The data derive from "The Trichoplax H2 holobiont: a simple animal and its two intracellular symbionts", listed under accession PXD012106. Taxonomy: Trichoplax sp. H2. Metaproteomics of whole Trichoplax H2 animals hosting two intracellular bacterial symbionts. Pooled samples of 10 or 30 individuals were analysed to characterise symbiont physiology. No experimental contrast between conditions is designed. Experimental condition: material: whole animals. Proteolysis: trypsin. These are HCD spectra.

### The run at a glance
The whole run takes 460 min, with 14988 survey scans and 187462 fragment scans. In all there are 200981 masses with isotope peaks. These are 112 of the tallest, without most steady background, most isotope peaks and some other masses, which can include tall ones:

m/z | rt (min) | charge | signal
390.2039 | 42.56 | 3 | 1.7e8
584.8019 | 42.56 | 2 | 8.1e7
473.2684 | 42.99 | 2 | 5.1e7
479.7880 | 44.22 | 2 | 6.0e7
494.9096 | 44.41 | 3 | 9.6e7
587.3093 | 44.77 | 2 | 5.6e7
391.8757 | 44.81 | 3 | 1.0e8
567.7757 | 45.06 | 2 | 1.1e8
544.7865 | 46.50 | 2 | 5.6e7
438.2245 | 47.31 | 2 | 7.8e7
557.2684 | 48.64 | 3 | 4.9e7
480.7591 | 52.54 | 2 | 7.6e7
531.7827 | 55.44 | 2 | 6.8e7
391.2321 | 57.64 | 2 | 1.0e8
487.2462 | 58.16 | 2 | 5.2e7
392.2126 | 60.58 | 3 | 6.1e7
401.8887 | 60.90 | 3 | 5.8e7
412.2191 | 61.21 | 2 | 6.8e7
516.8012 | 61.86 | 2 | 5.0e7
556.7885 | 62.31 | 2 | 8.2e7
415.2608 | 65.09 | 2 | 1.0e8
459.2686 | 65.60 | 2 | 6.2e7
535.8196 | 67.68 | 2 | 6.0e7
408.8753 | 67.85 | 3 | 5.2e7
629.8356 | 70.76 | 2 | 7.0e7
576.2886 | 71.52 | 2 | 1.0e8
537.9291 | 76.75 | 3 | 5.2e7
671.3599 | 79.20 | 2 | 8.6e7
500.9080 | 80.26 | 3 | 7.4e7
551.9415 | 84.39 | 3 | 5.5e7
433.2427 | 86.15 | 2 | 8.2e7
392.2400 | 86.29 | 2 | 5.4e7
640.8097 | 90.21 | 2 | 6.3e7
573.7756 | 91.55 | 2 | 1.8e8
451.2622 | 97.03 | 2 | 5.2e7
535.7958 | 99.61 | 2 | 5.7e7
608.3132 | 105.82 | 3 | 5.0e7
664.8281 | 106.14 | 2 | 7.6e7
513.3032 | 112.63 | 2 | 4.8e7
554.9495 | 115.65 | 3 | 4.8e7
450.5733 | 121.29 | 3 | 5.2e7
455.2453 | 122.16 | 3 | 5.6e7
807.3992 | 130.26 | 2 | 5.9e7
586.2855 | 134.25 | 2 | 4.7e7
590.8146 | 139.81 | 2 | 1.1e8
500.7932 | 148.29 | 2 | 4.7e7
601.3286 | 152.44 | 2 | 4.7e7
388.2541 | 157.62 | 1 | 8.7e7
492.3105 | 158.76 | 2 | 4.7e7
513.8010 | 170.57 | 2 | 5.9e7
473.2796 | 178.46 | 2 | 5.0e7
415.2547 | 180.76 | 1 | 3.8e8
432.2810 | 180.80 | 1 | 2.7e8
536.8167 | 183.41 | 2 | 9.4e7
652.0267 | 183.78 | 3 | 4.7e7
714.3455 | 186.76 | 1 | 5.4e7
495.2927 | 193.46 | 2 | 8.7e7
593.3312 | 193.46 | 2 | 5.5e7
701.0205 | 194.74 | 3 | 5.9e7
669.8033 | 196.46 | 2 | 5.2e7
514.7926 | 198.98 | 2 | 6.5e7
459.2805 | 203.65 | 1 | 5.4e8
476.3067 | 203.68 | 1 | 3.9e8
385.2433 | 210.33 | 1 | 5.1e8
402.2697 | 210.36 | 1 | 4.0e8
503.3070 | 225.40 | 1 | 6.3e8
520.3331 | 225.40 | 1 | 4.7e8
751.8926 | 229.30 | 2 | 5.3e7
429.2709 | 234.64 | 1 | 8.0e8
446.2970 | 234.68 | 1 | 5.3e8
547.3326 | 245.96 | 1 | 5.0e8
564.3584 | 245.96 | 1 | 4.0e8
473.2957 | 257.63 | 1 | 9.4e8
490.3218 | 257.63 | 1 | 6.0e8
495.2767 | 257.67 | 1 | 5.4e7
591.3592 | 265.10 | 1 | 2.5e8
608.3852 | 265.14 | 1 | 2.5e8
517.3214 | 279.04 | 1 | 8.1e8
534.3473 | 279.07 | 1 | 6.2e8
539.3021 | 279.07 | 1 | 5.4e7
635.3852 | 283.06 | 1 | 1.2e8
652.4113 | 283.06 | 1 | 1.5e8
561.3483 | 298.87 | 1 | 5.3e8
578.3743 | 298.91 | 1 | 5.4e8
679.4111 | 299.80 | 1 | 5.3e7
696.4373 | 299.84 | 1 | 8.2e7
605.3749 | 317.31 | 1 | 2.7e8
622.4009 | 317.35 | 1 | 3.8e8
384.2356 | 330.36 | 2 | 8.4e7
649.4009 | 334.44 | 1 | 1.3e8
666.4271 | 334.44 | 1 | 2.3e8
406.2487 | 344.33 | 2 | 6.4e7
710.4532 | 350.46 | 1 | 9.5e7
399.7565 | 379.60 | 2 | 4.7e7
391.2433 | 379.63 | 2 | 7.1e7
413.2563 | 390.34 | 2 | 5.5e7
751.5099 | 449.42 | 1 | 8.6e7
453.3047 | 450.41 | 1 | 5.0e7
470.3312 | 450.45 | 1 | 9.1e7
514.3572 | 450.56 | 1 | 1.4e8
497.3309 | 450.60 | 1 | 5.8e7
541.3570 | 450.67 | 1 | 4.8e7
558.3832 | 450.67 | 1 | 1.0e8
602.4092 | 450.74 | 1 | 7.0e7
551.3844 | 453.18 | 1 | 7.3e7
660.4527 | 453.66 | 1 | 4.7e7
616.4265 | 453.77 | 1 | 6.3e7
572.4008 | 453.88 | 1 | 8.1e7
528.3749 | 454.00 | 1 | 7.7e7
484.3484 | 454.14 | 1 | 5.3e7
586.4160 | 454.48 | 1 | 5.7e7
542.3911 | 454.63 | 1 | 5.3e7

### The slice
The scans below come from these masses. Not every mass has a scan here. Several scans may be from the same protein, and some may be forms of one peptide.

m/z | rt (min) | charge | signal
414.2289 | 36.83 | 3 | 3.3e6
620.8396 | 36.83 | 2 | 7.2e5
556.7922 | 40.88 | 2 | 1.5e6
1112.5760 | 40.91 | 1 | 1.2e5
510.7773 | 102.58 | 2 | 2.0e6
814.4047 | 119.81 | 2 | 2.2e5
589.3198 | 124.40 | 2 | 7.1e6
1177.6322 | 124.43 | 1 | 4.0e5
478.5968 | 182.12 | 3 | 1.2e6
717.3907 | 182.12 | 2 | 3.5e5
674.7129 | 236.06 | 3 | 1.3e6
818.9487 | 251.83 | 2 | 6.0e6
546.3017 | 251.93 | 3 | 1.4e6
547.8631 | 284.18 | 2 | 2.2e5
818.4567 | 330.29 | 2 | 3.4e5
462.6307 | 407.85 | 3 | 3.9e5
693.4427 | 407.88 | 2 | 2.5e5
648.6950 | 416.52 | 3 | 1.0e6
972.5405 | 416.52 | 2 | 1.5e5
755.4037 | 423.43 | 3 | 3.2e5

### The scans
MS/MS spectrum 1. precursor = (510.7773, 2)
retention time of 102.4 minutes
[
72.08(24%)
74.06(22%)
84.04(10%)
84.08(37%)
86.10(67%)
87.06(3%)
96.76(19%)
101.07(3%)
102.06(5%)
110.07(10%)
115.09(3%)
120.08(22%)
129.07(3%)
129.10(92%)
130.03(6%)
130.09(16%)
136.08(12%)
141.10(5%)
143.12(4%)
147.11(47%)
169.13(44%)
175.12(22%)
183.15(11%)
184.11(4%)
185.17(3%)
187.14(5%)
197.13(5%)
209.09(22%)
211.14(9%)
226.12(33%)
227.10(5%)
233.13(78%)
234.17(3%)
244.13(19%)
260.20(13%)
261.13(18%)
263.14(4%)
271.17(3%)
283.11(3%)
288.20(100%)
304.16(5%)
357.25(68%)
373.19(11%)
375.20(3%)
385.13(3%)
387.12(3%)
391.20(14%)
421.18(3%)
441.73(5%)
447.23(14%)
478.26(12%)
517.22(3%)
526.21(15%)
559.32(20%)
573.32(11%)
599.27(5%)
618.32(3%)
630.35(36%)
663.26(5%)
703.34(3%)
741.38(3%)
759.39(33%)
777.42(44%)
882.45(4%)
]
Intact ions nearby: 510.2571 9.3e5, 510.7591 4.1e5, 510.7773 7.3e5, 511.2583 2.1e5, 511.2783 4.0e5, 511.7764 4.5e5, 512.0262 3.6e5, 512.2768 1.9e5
Peak annotations:
175.12: y1+
288.20: y2+
559.32: y5+
630.35: y6+
777.42: y7+
244.13: b2+
391.20: b3+
618.32: b6+
271.17: y2-NH3+
226.12: b2-H2O+
227.10: b2-NH3+
373.19: b3-H2O+
375.20: internal FAGV
72.08: imm(V)
84.08: imm(K-NH3)
86.10: imm(L/I)
120.08: imm(F)
Sequence: DKFAGVDIR (confidence 0.99)
From: Small ribosomal subunit protein uS9 (TRIADDRAFT_35244, B3RL04, Trichoplax adhaerens)

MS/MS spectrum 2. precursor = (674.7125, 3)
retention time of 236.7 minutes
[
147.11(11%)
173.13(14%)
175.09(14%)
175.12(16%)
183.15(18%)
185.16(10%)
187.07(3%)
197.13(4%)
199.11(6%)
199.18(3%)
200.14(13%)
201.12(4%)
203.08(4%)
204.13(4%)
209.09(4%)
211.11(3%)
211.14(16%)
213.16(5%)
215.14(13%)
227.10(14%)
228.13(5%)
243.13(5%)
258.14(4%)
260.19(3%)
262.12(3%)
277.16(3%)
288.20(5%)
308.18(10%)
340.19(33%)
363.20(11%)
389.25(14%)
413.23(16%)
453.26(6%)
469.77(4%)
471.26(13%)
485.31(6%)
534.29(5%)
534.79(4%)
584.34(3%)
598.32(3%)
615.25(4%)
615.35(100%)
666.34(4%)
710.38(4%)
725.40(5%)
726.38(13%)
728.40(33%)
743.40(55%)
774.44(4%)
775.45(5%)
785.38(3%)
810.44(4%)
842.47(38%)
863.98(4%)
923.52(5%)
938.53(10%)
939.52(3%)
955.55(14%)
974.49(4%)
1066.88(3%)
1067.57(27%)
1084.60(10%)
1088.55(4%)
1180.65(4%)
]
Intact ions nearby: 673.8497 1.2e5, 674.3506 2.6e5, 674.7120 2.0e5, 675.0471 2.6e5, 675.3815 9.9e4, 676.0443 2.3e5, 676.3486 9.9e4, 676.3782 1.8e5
Peak annotations:
175.12: y1+
288.20: y2+
389.25: y3+
615.35: y5+
308.18: y5++
743.40: y6+
842.47: y7+
955.55: y8+
1084.60: y9+
258.14: b3+
485.31: b5+
728.40: b8+
413.23: b9++
938.53: b10+
469.77: b10++
1067.57: b11+
534.29: b11++
1180.65: b12+
598.32: y5-NH3+
725.40: y6-H2O+
726.38: y6-NH3+
363.20: y6-H2O++
810.44: y15-NH3++
710.38: b8-H2O+
173.13: internal SI-CO
183.15: internal PL-CO
185.16: internal LV-CO
197.13: internal TL-H2O
199.11: internal PE-CO
200.14: internal VQ-CO
201.12: internal SI
209.09: internal PE-H2O
211.14: internal PL
213.16: internal LV
215.14: internal TL
227.10: internal PE
228.13: internal VQ
243.13: internal LE
340.19: internal PLE
Sequence: GSIKVN[Deamidated]GAPLELVQPETLR (confidence 0.95)
From: Small ribosomal subunit protein uS9 (TRIADDRAFT_35244, B3RL04, Trichoplax adhaerens)

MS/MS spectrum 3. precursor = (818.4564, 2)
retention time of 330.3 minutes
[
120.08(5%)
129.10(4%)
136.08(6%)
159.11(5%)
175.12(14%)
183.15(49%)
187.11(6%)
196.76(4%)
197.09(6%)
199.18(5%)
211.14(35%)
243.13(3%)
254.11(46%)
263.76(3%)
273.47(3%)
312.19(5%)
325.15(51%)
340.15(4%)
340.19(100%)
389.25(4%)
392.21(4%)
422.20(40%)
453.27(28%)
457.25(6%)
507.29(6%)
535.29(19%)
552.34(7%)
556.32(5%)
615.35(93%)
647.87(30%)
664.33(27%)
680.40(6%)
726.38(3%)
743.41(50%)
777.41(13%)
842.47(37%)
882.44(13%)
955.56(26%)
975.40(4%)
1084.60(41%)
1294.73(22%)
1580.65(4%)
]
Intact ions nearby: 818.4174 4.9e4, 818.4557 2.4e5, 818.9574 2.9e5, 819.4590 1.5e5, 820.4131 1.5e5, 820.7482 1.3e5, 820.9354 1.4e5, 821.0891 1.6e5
Relative to scan 2, this peptide measures about 386.22 Da lighter. Recurring here: that scan's y1+, y3+, y5+, y6+, y7+, y8+ and y9+.
Peak annotations:
175.12: y1+
389.25: y3+
615.35: y5+
743.41: y6+
842.47: y7+
955.56: y8+
1084.60: y9+
1294.73: y11+
647.87: y11++
726.38: y6-NH3+
197.09: b2-NH3+
254.11: b3-NH3+
325.15: b4-NH3+
422.20: b5-NH3+
535.29: b6-NH3+
664.33: b7-NH3+
777.41: b8-NH3+
183.15: internal PL-CO
211.14: internal PL
243.13: internal LE
340.19: internal PLE
453.27: internal PLEL
552.34: internal PLELV
Sequence: VNGAPLELVQPETLR (confidence 0.98)
From: Small ribosomal subunit protein uS9 (TRIADDRAFT_35244, B3RL04, Trichoplax adhaerens)

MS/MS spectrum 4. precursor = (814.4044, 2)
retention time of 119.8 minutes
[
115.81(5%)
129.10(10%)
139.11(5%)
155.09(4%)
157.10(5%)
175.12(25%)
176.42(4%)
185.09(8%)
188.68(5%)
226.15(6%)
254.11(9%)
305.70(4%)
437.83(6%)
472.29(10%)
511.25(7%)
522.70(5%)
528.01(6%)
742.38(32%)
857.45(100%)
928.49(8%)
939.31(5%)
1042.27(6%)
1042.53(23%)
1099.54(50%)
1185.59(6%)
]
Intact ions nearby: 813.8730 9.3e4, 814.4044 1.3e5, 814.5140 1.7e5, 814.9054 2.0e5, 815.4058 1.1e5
Peak annotations:
175.12: y1+
472.29: y4+
857.45: y8+
928.49: y9+
1042.53: y10+
1099.54: y11+
742.38: y15++
511.25: b6-H2O+
157.10: internal SP-CO
185.09: internal SP
Sequence: GSPSSIGNAPSSNPLSR (confidence 0.90)
From: Conserved oligomeric Golgi complex subunit 6 (TRIADDRAFT_49713, B3RLZ3, Trichoplax adhaerens)

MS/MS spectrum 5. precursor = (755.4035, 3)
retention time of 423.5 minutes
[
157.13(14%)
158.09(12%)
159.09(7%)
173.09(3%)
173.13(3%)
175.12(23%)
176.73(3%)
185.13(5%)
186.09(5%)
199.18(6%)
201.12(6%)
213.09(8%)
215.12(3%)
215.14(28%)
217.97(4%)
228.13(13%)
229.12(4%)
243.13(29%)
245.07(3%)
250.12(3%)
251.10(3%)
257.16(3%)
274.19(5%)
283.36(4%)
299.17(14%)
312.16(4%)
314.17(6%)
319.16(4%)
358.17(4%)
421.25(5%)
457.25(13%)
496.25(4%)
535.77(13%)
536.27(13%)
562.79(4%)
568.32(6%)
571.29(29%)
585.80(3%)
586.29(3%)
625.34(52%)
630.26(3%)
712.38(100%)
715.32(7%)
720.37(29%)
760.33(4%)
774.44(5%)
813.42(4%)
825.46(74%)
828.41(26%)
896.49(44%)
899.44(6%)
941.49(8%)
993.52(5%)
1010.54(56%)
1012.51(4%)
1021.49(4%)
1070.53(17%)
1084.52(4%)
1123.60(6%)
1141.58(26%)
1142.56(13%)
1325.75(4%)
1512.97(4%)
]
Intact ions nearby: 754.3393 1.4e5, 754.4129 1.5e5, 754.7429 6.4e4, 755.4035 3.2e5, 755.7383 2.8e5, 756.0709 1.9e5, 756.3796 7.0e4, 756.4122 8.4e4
Peak annotations:
175.12: y1+
274.19: y2+
421.25: y3+
568.32: y4+
625.34: y5+
712.38: y6+
825.46: y7+
896.49: y8+
1010.54: y9+
243.13: b2+
715.32: b6+
358.17: b6++
828.41: b7+
941.49: b8+
1070.53: b9+
535.77: b9++
1141.58: b10+
571.29: b10++
720.37: b13++
158.09: y1-NH3+
257.16: y2-NH3+
993.52: y9-NH3+
562.79: b10-NH3++
215.14: a2+
157.13: internal AL-CO
173.13: internal LS-CO
185.13: internal AL
186.09: internal NA
201.12: internal LS
228.13: internal LN
229.12: internal DI
299.17: internal ALN
314.17: internal LEA
536.27: b9++ isotope
Sequence: LENDKDILEALNALSGFFVR (confidence 0.99)
From: Conserved oligomeric Golgi complex subunit 6 (TRIADDRAFT_49713, B3RLZ3, Trichoplax adhaerens)

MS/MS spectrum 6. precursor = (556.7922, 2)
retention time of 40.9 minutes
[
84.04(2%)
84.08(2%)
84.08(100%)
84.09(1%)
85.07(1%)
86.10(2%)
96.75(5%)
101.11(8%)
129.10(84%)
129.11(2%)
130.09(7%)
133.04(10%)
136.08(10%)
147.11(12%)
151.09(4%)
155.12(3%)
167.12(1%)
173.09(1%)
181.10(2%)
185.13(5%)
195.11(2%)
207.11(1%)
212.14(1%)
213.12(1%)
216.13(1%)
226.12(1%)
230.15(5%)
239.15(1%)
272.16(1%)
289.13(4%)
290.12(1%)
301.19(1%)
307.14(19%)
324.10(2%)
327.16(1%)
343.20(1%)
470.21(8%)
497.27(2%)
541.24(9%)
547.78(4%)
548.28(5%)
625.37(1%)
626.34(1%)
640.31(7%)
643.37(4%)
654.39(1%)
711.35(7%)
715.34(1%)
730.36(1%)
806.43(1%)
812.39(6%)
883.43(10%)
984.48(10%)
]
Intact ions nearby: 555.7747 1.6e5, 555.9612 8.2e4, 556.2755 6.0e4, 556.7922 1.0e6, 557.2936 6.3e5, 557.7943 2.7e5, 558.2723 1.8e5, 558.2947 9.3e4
Peak annotations:
147.11: y1+
307.14: y2+
470.21: y3+
541.24: y4+
640.31: y5+
711.35: y6+
812.39: y7+
883.43: y8+
984.48: y9+
230.15: b2+
301.19: b3+
643.37: b7+
806.43: b8+
129.10: y1-H2O+
130.09: y1-NH3+
289.13: y2-H2O+
290.12: y2-NH3+
212.14: b2-H2O+
213.12: b2-NH3+
625.37: b7-H2O+
101.11: a1+
547.78: precursor-H2O++
548.28: precursor-NH3++
272.16: internal TAV
343.20: internal ATAV
84.08: imm(K-NH3)
133.04: imm(C(cam))
136.08: imm(Y)
Sequence: KTATAVAYC[Carbamidomethyl]K (confidence 0.99)
From: Small ribosomal subunit protein uS9 (TRIADDRAFT_35244, B3RL04, Trichoplax adhaerens)

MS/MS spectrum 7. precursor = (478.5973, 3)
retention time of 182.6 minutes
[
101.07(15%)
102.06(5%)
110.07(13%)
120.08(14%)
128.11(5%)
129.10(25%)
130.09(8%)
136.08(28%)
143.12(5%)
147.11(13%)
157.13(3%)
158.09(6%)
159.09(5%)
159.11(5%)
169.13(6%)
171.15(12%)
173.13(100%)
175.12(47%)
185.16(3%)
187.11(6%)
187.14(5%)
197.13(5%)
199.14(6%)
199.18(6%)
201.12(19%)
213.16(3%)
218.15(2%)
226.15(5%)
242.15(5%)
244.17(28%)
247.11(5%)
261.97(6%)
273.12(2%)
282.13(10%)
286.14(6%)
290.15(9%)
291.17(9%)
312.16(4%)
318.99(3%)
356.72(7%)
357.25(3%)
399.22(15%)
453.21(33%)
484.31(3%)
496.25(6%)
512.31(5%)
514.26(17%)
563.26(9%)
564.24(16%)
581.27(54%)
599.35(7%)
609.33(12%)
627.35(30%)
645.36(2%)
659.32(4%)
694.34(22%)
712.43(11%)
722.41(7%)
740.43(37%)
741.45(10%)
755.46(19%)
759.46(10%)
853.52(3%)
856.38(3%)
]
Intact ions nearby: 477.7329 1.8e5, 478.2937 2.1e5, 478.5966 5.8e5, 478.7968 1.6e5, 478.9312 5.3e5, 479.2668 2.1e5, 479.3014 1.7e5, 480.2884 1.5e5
Peak annotations:
175.12: y1+
290.15: y2+
453.21: y3+
581.27: y4+
694.34: y5+
514.26: b4+
627.35: b5+
740.43: b6+
853.52: b7+
158.09: y1-NH3+
273.12: y2-NH3+
563.26: y4-H2O+
564.24: y4-NH3+
282.13: y4-H2O++
496.25: b4-H2O+
609.33: b5-H2O+
722.41: b6-H2O+
102.06: a1+
599.35: a5+
712.43: a6+
242.15: internal IQ
101.07: imm(Q)
136.08: imm(Y)
Sequence: EIRDILIQYDR (confidence 0.99)
From: Small ribosomal subunit protein uS9 (TRIADDRAFT_35244, B3RL04, Trichoplax adhaerens)

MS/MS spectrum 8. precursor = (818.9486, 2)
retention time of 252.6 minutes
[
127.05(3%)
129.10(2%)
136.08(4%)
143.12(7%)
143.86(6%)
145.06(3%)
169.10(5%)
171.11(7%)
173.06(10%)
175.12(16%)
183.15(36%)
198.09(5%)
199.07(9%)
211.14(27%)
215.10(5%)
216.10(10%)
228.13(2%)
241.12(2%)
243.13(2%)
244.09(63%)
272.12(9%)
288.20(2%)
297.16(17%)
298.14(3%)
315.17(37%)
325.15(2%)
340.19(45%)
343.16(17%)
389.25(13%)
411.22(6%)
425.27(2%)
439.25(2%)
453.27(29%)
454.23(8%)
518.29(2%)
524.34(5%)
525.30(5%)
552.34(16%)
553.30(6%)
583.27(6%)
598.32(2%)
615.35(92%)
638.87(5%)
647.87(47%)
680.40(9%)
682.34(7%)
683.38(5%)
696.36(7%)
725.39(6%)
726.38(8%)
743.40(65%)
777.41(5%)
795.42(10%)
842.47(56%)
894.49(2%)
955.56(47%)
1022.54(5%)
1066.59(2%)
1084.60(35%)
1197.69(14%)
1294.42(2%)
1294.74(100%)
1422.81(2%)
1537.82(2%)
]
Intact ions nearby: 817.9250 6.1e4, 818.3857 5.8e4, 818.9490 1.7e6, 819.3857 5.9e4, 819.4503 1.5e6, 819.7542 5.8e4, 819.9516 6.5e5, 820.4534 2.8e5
Against scan 3, the neutral mass is about 0.98 Da heavier. The peaks in common include scan 3's y3+, y5+, y6+, y7+, y8+, y9+, y11+ and y11++.
Peak annotations:
175.12: y1+
288.20: y2+
389.25: y3+
518.29: y4+
615.35: y5+
743.40: y6+
842.47: y7+
955.56: y8+
1084.60: y9+
1197.69: y10+
1294.74: y11+
647.87: y11++
1422.81: y13+
1537.82: y14+
215.10: b2+
272.12: b3+
343.16: b4+
553.30: b6+
682.34: b7+
795.42: b8+
894.49: b9+
1022.54: b10+
598.32: y5-NH3+
725.39: y6-H2O+
726.38: y6-NH3+
1066.59: y9-H2O+
638.87: y11-H2O++
325.15: b4-H2O+
777.41: b8-H2O+
315.17: a4+
525.30: a6+
145.06: internal N[Deamidated]G-CO
169.10: internal AP
173.06: internal N[Deamidated]G
183.15: internal PL-CO
211.14: internal PL
228.13: internal VQ
243.13: internal LE
244.09: internal N[Deamidated]GA
340.19: internal PLE
411.22: internal APLE
453.27: internal PLEL
454.23: internal VQPE
552.34: internal PLELV
680.40: internal PLELVQ
Sequence: VN[Deamidated]GAPLELVQPETLR (confidence 0.99)
From: Small ribosomal subunit protein uS9 (TRIADDRAFT_35244, B3RL04, Trichoplax adhaerens)

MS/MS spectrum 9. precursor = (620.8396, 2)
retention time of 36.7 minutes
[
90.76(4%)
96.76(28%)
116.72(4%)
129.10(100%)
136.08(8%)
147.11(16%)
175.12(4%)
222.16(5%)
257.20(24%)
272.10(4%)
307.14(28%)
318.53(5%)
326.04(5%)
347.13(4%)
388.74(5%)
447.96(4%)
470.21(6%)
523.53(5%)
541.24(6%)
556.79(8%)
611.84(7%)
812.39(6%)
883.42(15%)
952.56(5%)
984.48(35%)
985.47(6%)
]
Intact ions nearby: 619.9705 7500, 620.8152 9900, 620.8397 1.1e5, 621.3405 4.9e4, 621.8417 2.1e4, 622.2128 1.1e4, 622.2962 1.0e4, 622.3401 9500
Relative to scan 6, the neutral mass is about 128.09 Da heavier. Shared peaks include scan 6's y1+, y2+, y3+, y4+, y7+, y8+ and y9+.
Peak annotations:
147.11: y1+
307.14: y2+
470.21: y3+
541.24: y4+
812.39: y7+
883.42: y8+
984.48: y9+
556.79: y10++
257.20: b2+
129.10: y1-H2O+
611.84: precursor-H2O++
136.08: imm(Y)
Sequence: KKTATAVAYC[Carbamidomethyl]K (confidence 0.99)
From: Small ribosomal subunit protein uS9 (TRIADDRAFT_35244, B3RL04, Trichoplax adhaerens)

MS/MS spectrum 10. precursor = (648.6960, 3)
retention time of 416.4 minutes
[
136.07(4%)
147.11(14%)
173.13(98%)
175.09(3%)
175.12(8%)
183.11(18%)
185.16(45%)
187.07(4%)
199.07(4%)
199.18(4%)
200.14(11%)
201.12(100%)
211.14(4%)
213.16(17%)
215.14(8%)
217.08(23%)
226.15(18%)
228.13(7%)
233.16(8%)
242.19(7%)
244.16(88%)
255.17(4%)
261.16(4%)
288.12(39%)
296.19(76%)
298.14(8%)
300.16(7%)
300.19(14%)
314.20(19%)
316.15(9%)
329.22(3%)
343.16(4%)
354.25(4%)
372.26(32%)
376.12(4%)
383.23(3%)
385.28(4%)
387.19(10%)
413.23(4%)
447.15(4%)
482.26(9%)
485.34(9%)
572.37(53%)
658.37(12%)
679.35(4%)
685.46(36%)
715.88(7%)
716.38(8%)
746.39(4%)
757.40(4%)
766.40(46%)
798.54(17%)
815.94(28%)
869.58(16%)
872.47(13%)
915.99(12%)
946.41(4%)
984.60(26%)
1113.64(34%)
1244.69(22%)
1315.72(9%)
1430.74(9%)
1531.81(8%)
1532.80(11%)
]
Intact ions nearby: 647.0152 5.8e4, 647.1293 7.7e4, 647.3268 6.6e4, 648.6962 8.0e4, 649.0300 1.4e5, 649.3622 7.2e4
Peak annotations:
147.11: y1+
244.16: y2+
372.26: y3+
485.34: y4+
572.37: y5+
685.46: y6+
798.54: y7+
869.58: y8+
984.60: y9+
1113.64: y10+
1244.69: y11+
1315.72: y12+
658.37: y12++
1430.74: y13+
715.88: y13++
766.40: y14++
815.94: y15++
872.47: y16++
915.99: y17++
201.12: b2+
314.20: b3+
226.15: y2-H2O+
354.25: y3-H2O+
757.40: y14-H2O++
183.11: b2-H2O+
296.19: b3-H2O+
173.13: a2+
185.16: internal LV-CO
187.07: internal DA
199.07: internal TD-H2O
213.16: internal LV
217.08: internal TD
242.19: internal LK
288.12: internal TDA
298.14: internal VTD-H2O
300.16: internal DAL
300.19: internal SLV
316.15: internal VTD
329.22: internal SLK
376.12: internal MED
387.19: internal VTDA
447.15: internal DAME
716.38: y13++ isotope
Sequence: ISLVTDAMEDALLSLKPK (confidence 0.99)
From: Uncharacterized protein (TRIADDRAFT_15365, B3RT67, Trichoplax adhaerens)

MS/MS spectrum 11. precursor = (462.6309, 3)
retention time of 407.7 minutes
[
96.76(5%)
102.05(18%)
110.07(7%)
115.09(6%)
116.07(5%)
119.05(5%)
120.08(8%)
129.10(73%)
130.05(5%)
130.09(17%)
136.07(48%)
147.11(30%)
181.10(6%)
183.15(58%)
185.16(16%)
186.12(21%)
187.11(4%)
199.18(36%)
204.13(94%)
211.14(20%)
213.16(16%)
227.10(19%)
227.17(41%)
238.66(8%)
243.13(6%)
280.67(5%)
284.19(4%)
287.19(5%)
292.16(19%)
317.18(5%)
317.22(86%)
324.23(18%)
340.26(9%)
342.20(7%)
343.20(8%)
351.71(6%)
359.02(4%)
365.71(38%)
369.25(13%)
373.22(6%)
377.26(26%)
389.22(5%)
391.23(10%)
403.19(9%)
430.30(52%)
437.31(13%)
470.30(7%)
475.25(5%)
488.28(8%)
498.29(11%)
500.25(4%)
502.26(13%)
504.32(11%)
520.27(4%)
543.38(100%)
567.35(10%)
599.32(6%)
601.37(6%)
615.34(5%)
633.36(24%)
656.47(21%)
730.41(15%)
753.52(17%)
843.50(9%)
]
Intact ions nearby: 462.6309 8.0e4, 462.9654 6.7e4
Peak annotations:
147.11: y1+
204.13: y2+
317.22: y3+
430.30: y4+
543.38: y5+
656.47: y6+
753.52: y7+
377.26: y7++
292.16: b2+
391.23: b3+
504.32: b4+
633.36: b5+
317.18: b5++
730.41: b6+
365.71: b6++
843.50: b7+
129.10: y1-H2O+
130.09: y1-NH3+
186.12: y2-H2O+
187.11: y2-NH3+
373.22: b3-H2O+
615.34: b5-H2O+
183.15: internal PI-CO
185.16: internal VL-CO
199.18: internal IL-CO
211.14: internal PI
213.16: internal VL
227.10: internal EP
227.17: internal IL
243.13: internal LE
284.19: internal LLG
324.23: internal PIL
340.26: internal ILL
342.20: internal VLE
437.31: internal PILL
470.30: internal KVLE
102.05: imm(E)
136.07: imm(Y)
Sequence: YKVLEPILLLGK (confidence 0.99)
From: Small ribosomal subunit protein uS9 (TRIADDRAFT_35244, B3RL04, Trichoplax adhaerens)

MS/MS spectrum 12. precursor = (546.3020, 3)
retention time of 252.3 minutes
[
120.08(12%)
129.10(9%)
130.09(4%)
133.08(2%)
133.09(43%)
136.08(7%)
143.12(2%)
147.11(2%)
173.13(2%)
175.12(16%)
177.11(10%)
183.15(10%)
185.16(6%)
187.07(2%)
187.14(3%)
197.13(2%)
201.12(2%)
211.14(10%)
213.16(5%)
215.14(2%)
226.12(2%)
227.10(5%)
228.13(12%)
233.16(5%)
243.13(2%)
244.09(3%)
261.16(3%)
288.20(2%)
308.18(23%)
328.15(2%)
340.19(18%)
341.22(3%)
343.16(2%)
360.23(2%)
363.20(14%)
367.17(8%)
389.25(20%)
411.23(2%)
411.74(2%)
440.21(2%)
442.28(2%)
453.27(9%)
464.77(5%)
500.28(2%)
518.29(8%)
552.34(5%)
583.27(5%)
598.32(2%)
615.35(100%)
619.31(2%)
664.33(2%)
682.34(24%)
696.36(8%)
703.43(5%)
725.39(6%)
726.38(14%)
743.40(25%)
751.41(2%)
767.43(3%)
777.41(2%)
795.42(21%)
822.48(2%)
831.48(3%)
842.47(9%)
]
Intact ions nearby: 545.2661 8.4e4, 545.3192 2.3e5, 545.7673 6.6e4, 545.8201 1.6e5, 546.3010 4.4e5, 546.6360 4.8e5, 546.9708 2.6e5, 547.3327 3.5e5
The same neutral mass as scan 8, in a different charge state and at about the same time. Shared peaks include scan 8's b8+, y1+, y2+, y3+, y4+, y5+, y6+ and y7+.
Peak annotations:
175.12: y1+
288.20: y2+
389.25: y3+
518.29: y4+
615.35: y5+
308.18: y5++
743.40: y6+
842.47: y7+
343.16: b4+
440.21: b5+
682.34: b7+
795.42: b8+
500.28: y4-H2O+
598.32: y5-NH3+
725.39: y6-H2O+
363.20: y6-H2O++
664.33: b7-H2O+
777.41: b8-H2O+
767.43: a8+
183.15: internal PL-CO
185.16: internal LV-CO
187.14: internal TL-CO
197.13: internal TL-H2O
211.14: internal PL
213.16: internal LV
215.14: internal TL
226.12: internal QP
227.10: internal PE
228.13: internal VQ
243.13: internal LE
244.09: internal N[Deamidated]GA
328.15: internal PET
340.19: internal PLE
341.22: internal LVQ
411.23: internal APLE
453.27: internal PLEL
552.34: internal PLELV
Sequence: VN[Deamidated]GAPLELVQPETLR (confidence 0.95)
From: Small ribosomal subunit protein uS9 (TRIADDRAFT_35244, B3RL04, Trichoplax adhaerens)

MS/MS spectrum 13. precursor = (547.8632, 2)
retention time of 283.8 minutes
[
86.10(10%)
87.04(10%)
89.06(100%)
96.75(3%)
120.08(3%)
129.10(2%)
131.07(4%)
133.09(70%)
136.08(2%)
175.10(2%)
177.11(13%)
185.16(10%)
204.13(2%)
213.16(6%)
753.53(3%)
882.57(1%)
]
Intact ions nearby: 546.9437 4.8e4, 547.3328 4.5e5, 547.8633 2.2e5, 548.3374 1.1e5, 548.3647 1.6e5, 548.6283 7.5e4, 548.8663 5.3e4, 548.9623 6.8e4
Compared with scan 11, the neutral mass is about 291.16 Da lighter. The peaks in common include that scan's y2+ and y7+. Moved by the same mass: that scan's b4+ to 213.16 (b2+ here).
Peak annotations:
204.13: y2+
753.53: y7+
882.57: y8+
213.16: b2+
129.10: y1-H2O+
185.16: a2+
86.10: imm(L/I)
Sequence: VLEPILLLGK (confidence 0.90)
From: Small ribosomal subunit protein uS9 (TRIADDRAFT_35244, B3RL04, Trichoplax adhaerens)

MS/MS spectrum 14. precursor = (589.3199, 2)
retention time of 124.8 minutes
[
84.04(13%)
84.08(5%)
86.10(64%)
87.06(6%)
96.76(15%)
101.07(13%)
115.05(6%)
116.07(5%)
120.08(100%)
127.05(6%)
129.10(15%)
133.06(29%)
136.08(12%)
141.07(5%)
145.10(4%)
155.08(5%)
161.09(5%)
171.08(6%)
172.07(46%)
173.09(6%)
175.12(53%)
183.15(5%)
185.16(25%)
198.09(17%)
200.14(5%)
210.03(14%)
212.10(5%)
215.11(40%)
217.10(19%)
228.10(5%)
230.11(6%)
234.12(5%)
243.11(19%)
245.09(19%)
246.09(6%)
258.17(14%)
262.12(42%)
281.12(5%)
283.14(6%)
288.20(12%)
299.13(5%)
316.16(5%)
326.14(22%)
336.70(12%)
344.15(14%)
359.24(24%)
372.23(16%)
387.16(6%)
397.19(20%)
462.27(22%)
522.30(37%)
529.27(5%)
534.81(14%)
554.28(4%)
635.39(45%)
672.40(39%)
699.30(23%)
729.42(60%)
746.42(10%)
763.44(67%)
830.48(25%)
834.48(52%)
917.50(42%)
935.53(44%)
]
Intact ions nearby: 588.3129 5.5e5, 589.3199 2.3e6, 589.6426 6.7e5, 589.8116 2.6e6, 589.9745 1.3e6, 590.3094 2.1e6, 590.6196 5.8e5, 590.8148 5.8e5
Peak annotations:
175.12: y1+
288.20: y2+
359.24: y3+
522.30: y4+
635.39: y5+
763.44: y6+
834.48: y7+
935.53: y8+
115.05: b2+
172.07: b3+
243.11: b4+
344.15: b5+
746.42: y6-NH3+
326.14: b5-H2O+
397.19: b6-H2O+
87.06: a2+
215.11: a4+
316.16: a5+
145.10: internal AT-CO
155.08: internal AT-H2O
173.09: internal AT
212.10: internal GAT-H2O
230.11: internal GAT
84.04: imm(Q-NH3)
86.10: imm(L/I)
101.07: imm(Q)
136.08: imm(Y)
Sequence: GGGATAQLYAIR (confidence 0.99)
From: Small ribosomal subunit protein uS9 (TRIADDRAFT_35244, B3RL04, Trichoplax adhaerens)
Probable second peptide in the scan: FNSTGPISSIR, charge 2, m/z 589.81; its peaks: b2+ 262.12, y4+ 462.27, y6+ 672.40, y7+ 729.42, y8+ 830.48, y9+ 917.50

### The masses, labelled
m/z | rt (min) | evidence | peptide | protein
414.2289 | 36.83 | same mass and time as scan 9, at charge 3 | KKTATAVAYC[Carbamidomethyl]K | Small ribosomal subunit protein uS9 (B3RL04)
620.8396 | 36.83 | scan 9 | KKTATAVAYC[Carbamidomethyl]K | Small ribosomal subunit protein uS9 (B3RL04)
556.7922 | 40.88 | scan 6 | KTATAVAYC[Carbamidomethyl]K | Small ribosomal subunit protein uS9 (B3RL04)
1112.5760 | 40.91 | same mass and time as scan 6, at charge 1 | KTATAVAYC[Carbamidomethyl]K | Small ribosomal subunit protein uS9 (B3RL04)
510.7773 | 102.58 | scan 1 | DKFAGVDIR | Small ribosomal subunit protein uS9 (B3RL04)
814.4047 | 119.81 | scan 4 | GSPSSIGNAPSSNPLSR | Conserved oligomeric Golgi complex subunit 6 (B3RLZ3)
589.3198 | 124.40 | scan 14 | GGGATAQLYAIR | Small ribosomal subunit protein uS9 (B3RL04)
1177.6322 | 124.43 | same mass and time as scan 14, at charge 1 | GGGATAQLYAIR | Small ribosomal subunit protein uS9 (B3RL04)
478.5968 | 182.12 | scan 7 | EIRDILIQYDR | Small ribosomal subunit protein uS9 (B3RL04)
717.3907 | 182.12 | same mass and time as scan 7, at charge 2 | EIRDILIQYDR | Small ribosomal subunit protein uS9 (B3RL04)
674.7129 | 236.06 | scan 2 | GSIKVN[Deamidated]GAPLELVQPETLR | Small ribosomal subunit protein uS9 (B3RL04)
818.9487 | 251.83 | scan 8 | VN[Deamidated]GAPLELVQPETLR | Small ribosomal subunit protein uS9 (B3RL04)
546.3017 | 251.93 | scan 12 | VN[Deamidated]GAPLELVQPETLR | Small ribosomal subunit protein uS9 (B3RL04)
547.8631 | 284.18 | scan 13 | VLEPILLLGK | Small ribosomal subunit protein uS9 (B3RL04)
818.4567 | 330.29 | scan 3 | VNGAPLELVQPETLR | Small ribosomal subunit protein uS9 (B3RL04)
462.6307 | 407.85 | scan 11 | YKVLEPILLLGK | Small ribosomal subunit protein uS9 (B3RL04)
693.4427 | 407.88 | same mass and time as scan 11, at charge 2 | YKVLEPILLLGK | Small ribosomal subunit protein uS9 (B3RL04)
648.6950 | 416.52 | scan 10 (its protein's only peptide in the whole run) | ISLVTDAMEDALLSLKPK | Uncharacterized protein (B3RT67) (rests on one peptide)
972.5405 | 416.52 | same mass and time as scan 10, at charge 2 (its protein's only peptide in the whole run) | ISLVTDAMEDALLSLKPK | Uncharacterized protein (B3RT67) (rests on one peptide)
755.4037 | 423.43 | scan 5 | LENDKDILEALNALSGFFVR | Conserved oligomeric Golgi complex subunit 6 (B3RLZ3)

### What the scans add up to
- Scans 1, 2, 3, 6, 7, 8, 9, 11, 12, 13 and 14: 9 peptides of Small ribosomal subunit protein uS9 (TRIADDRAFT_35244, B3RL04, Trichoplax adhaerens). These scans cover residues 11-21, 25-64, 69-80 and 102-112 of its 141 residues.
- Scans 4 and 5: 2 peptides of Conserved oligomeric Golgi complex subunit 6 (TRIADDRAFT_49713, B3RLZ3, Trichoplax adhaerens). These scans cover residues 8-24 and 34-53 of its 643 residues.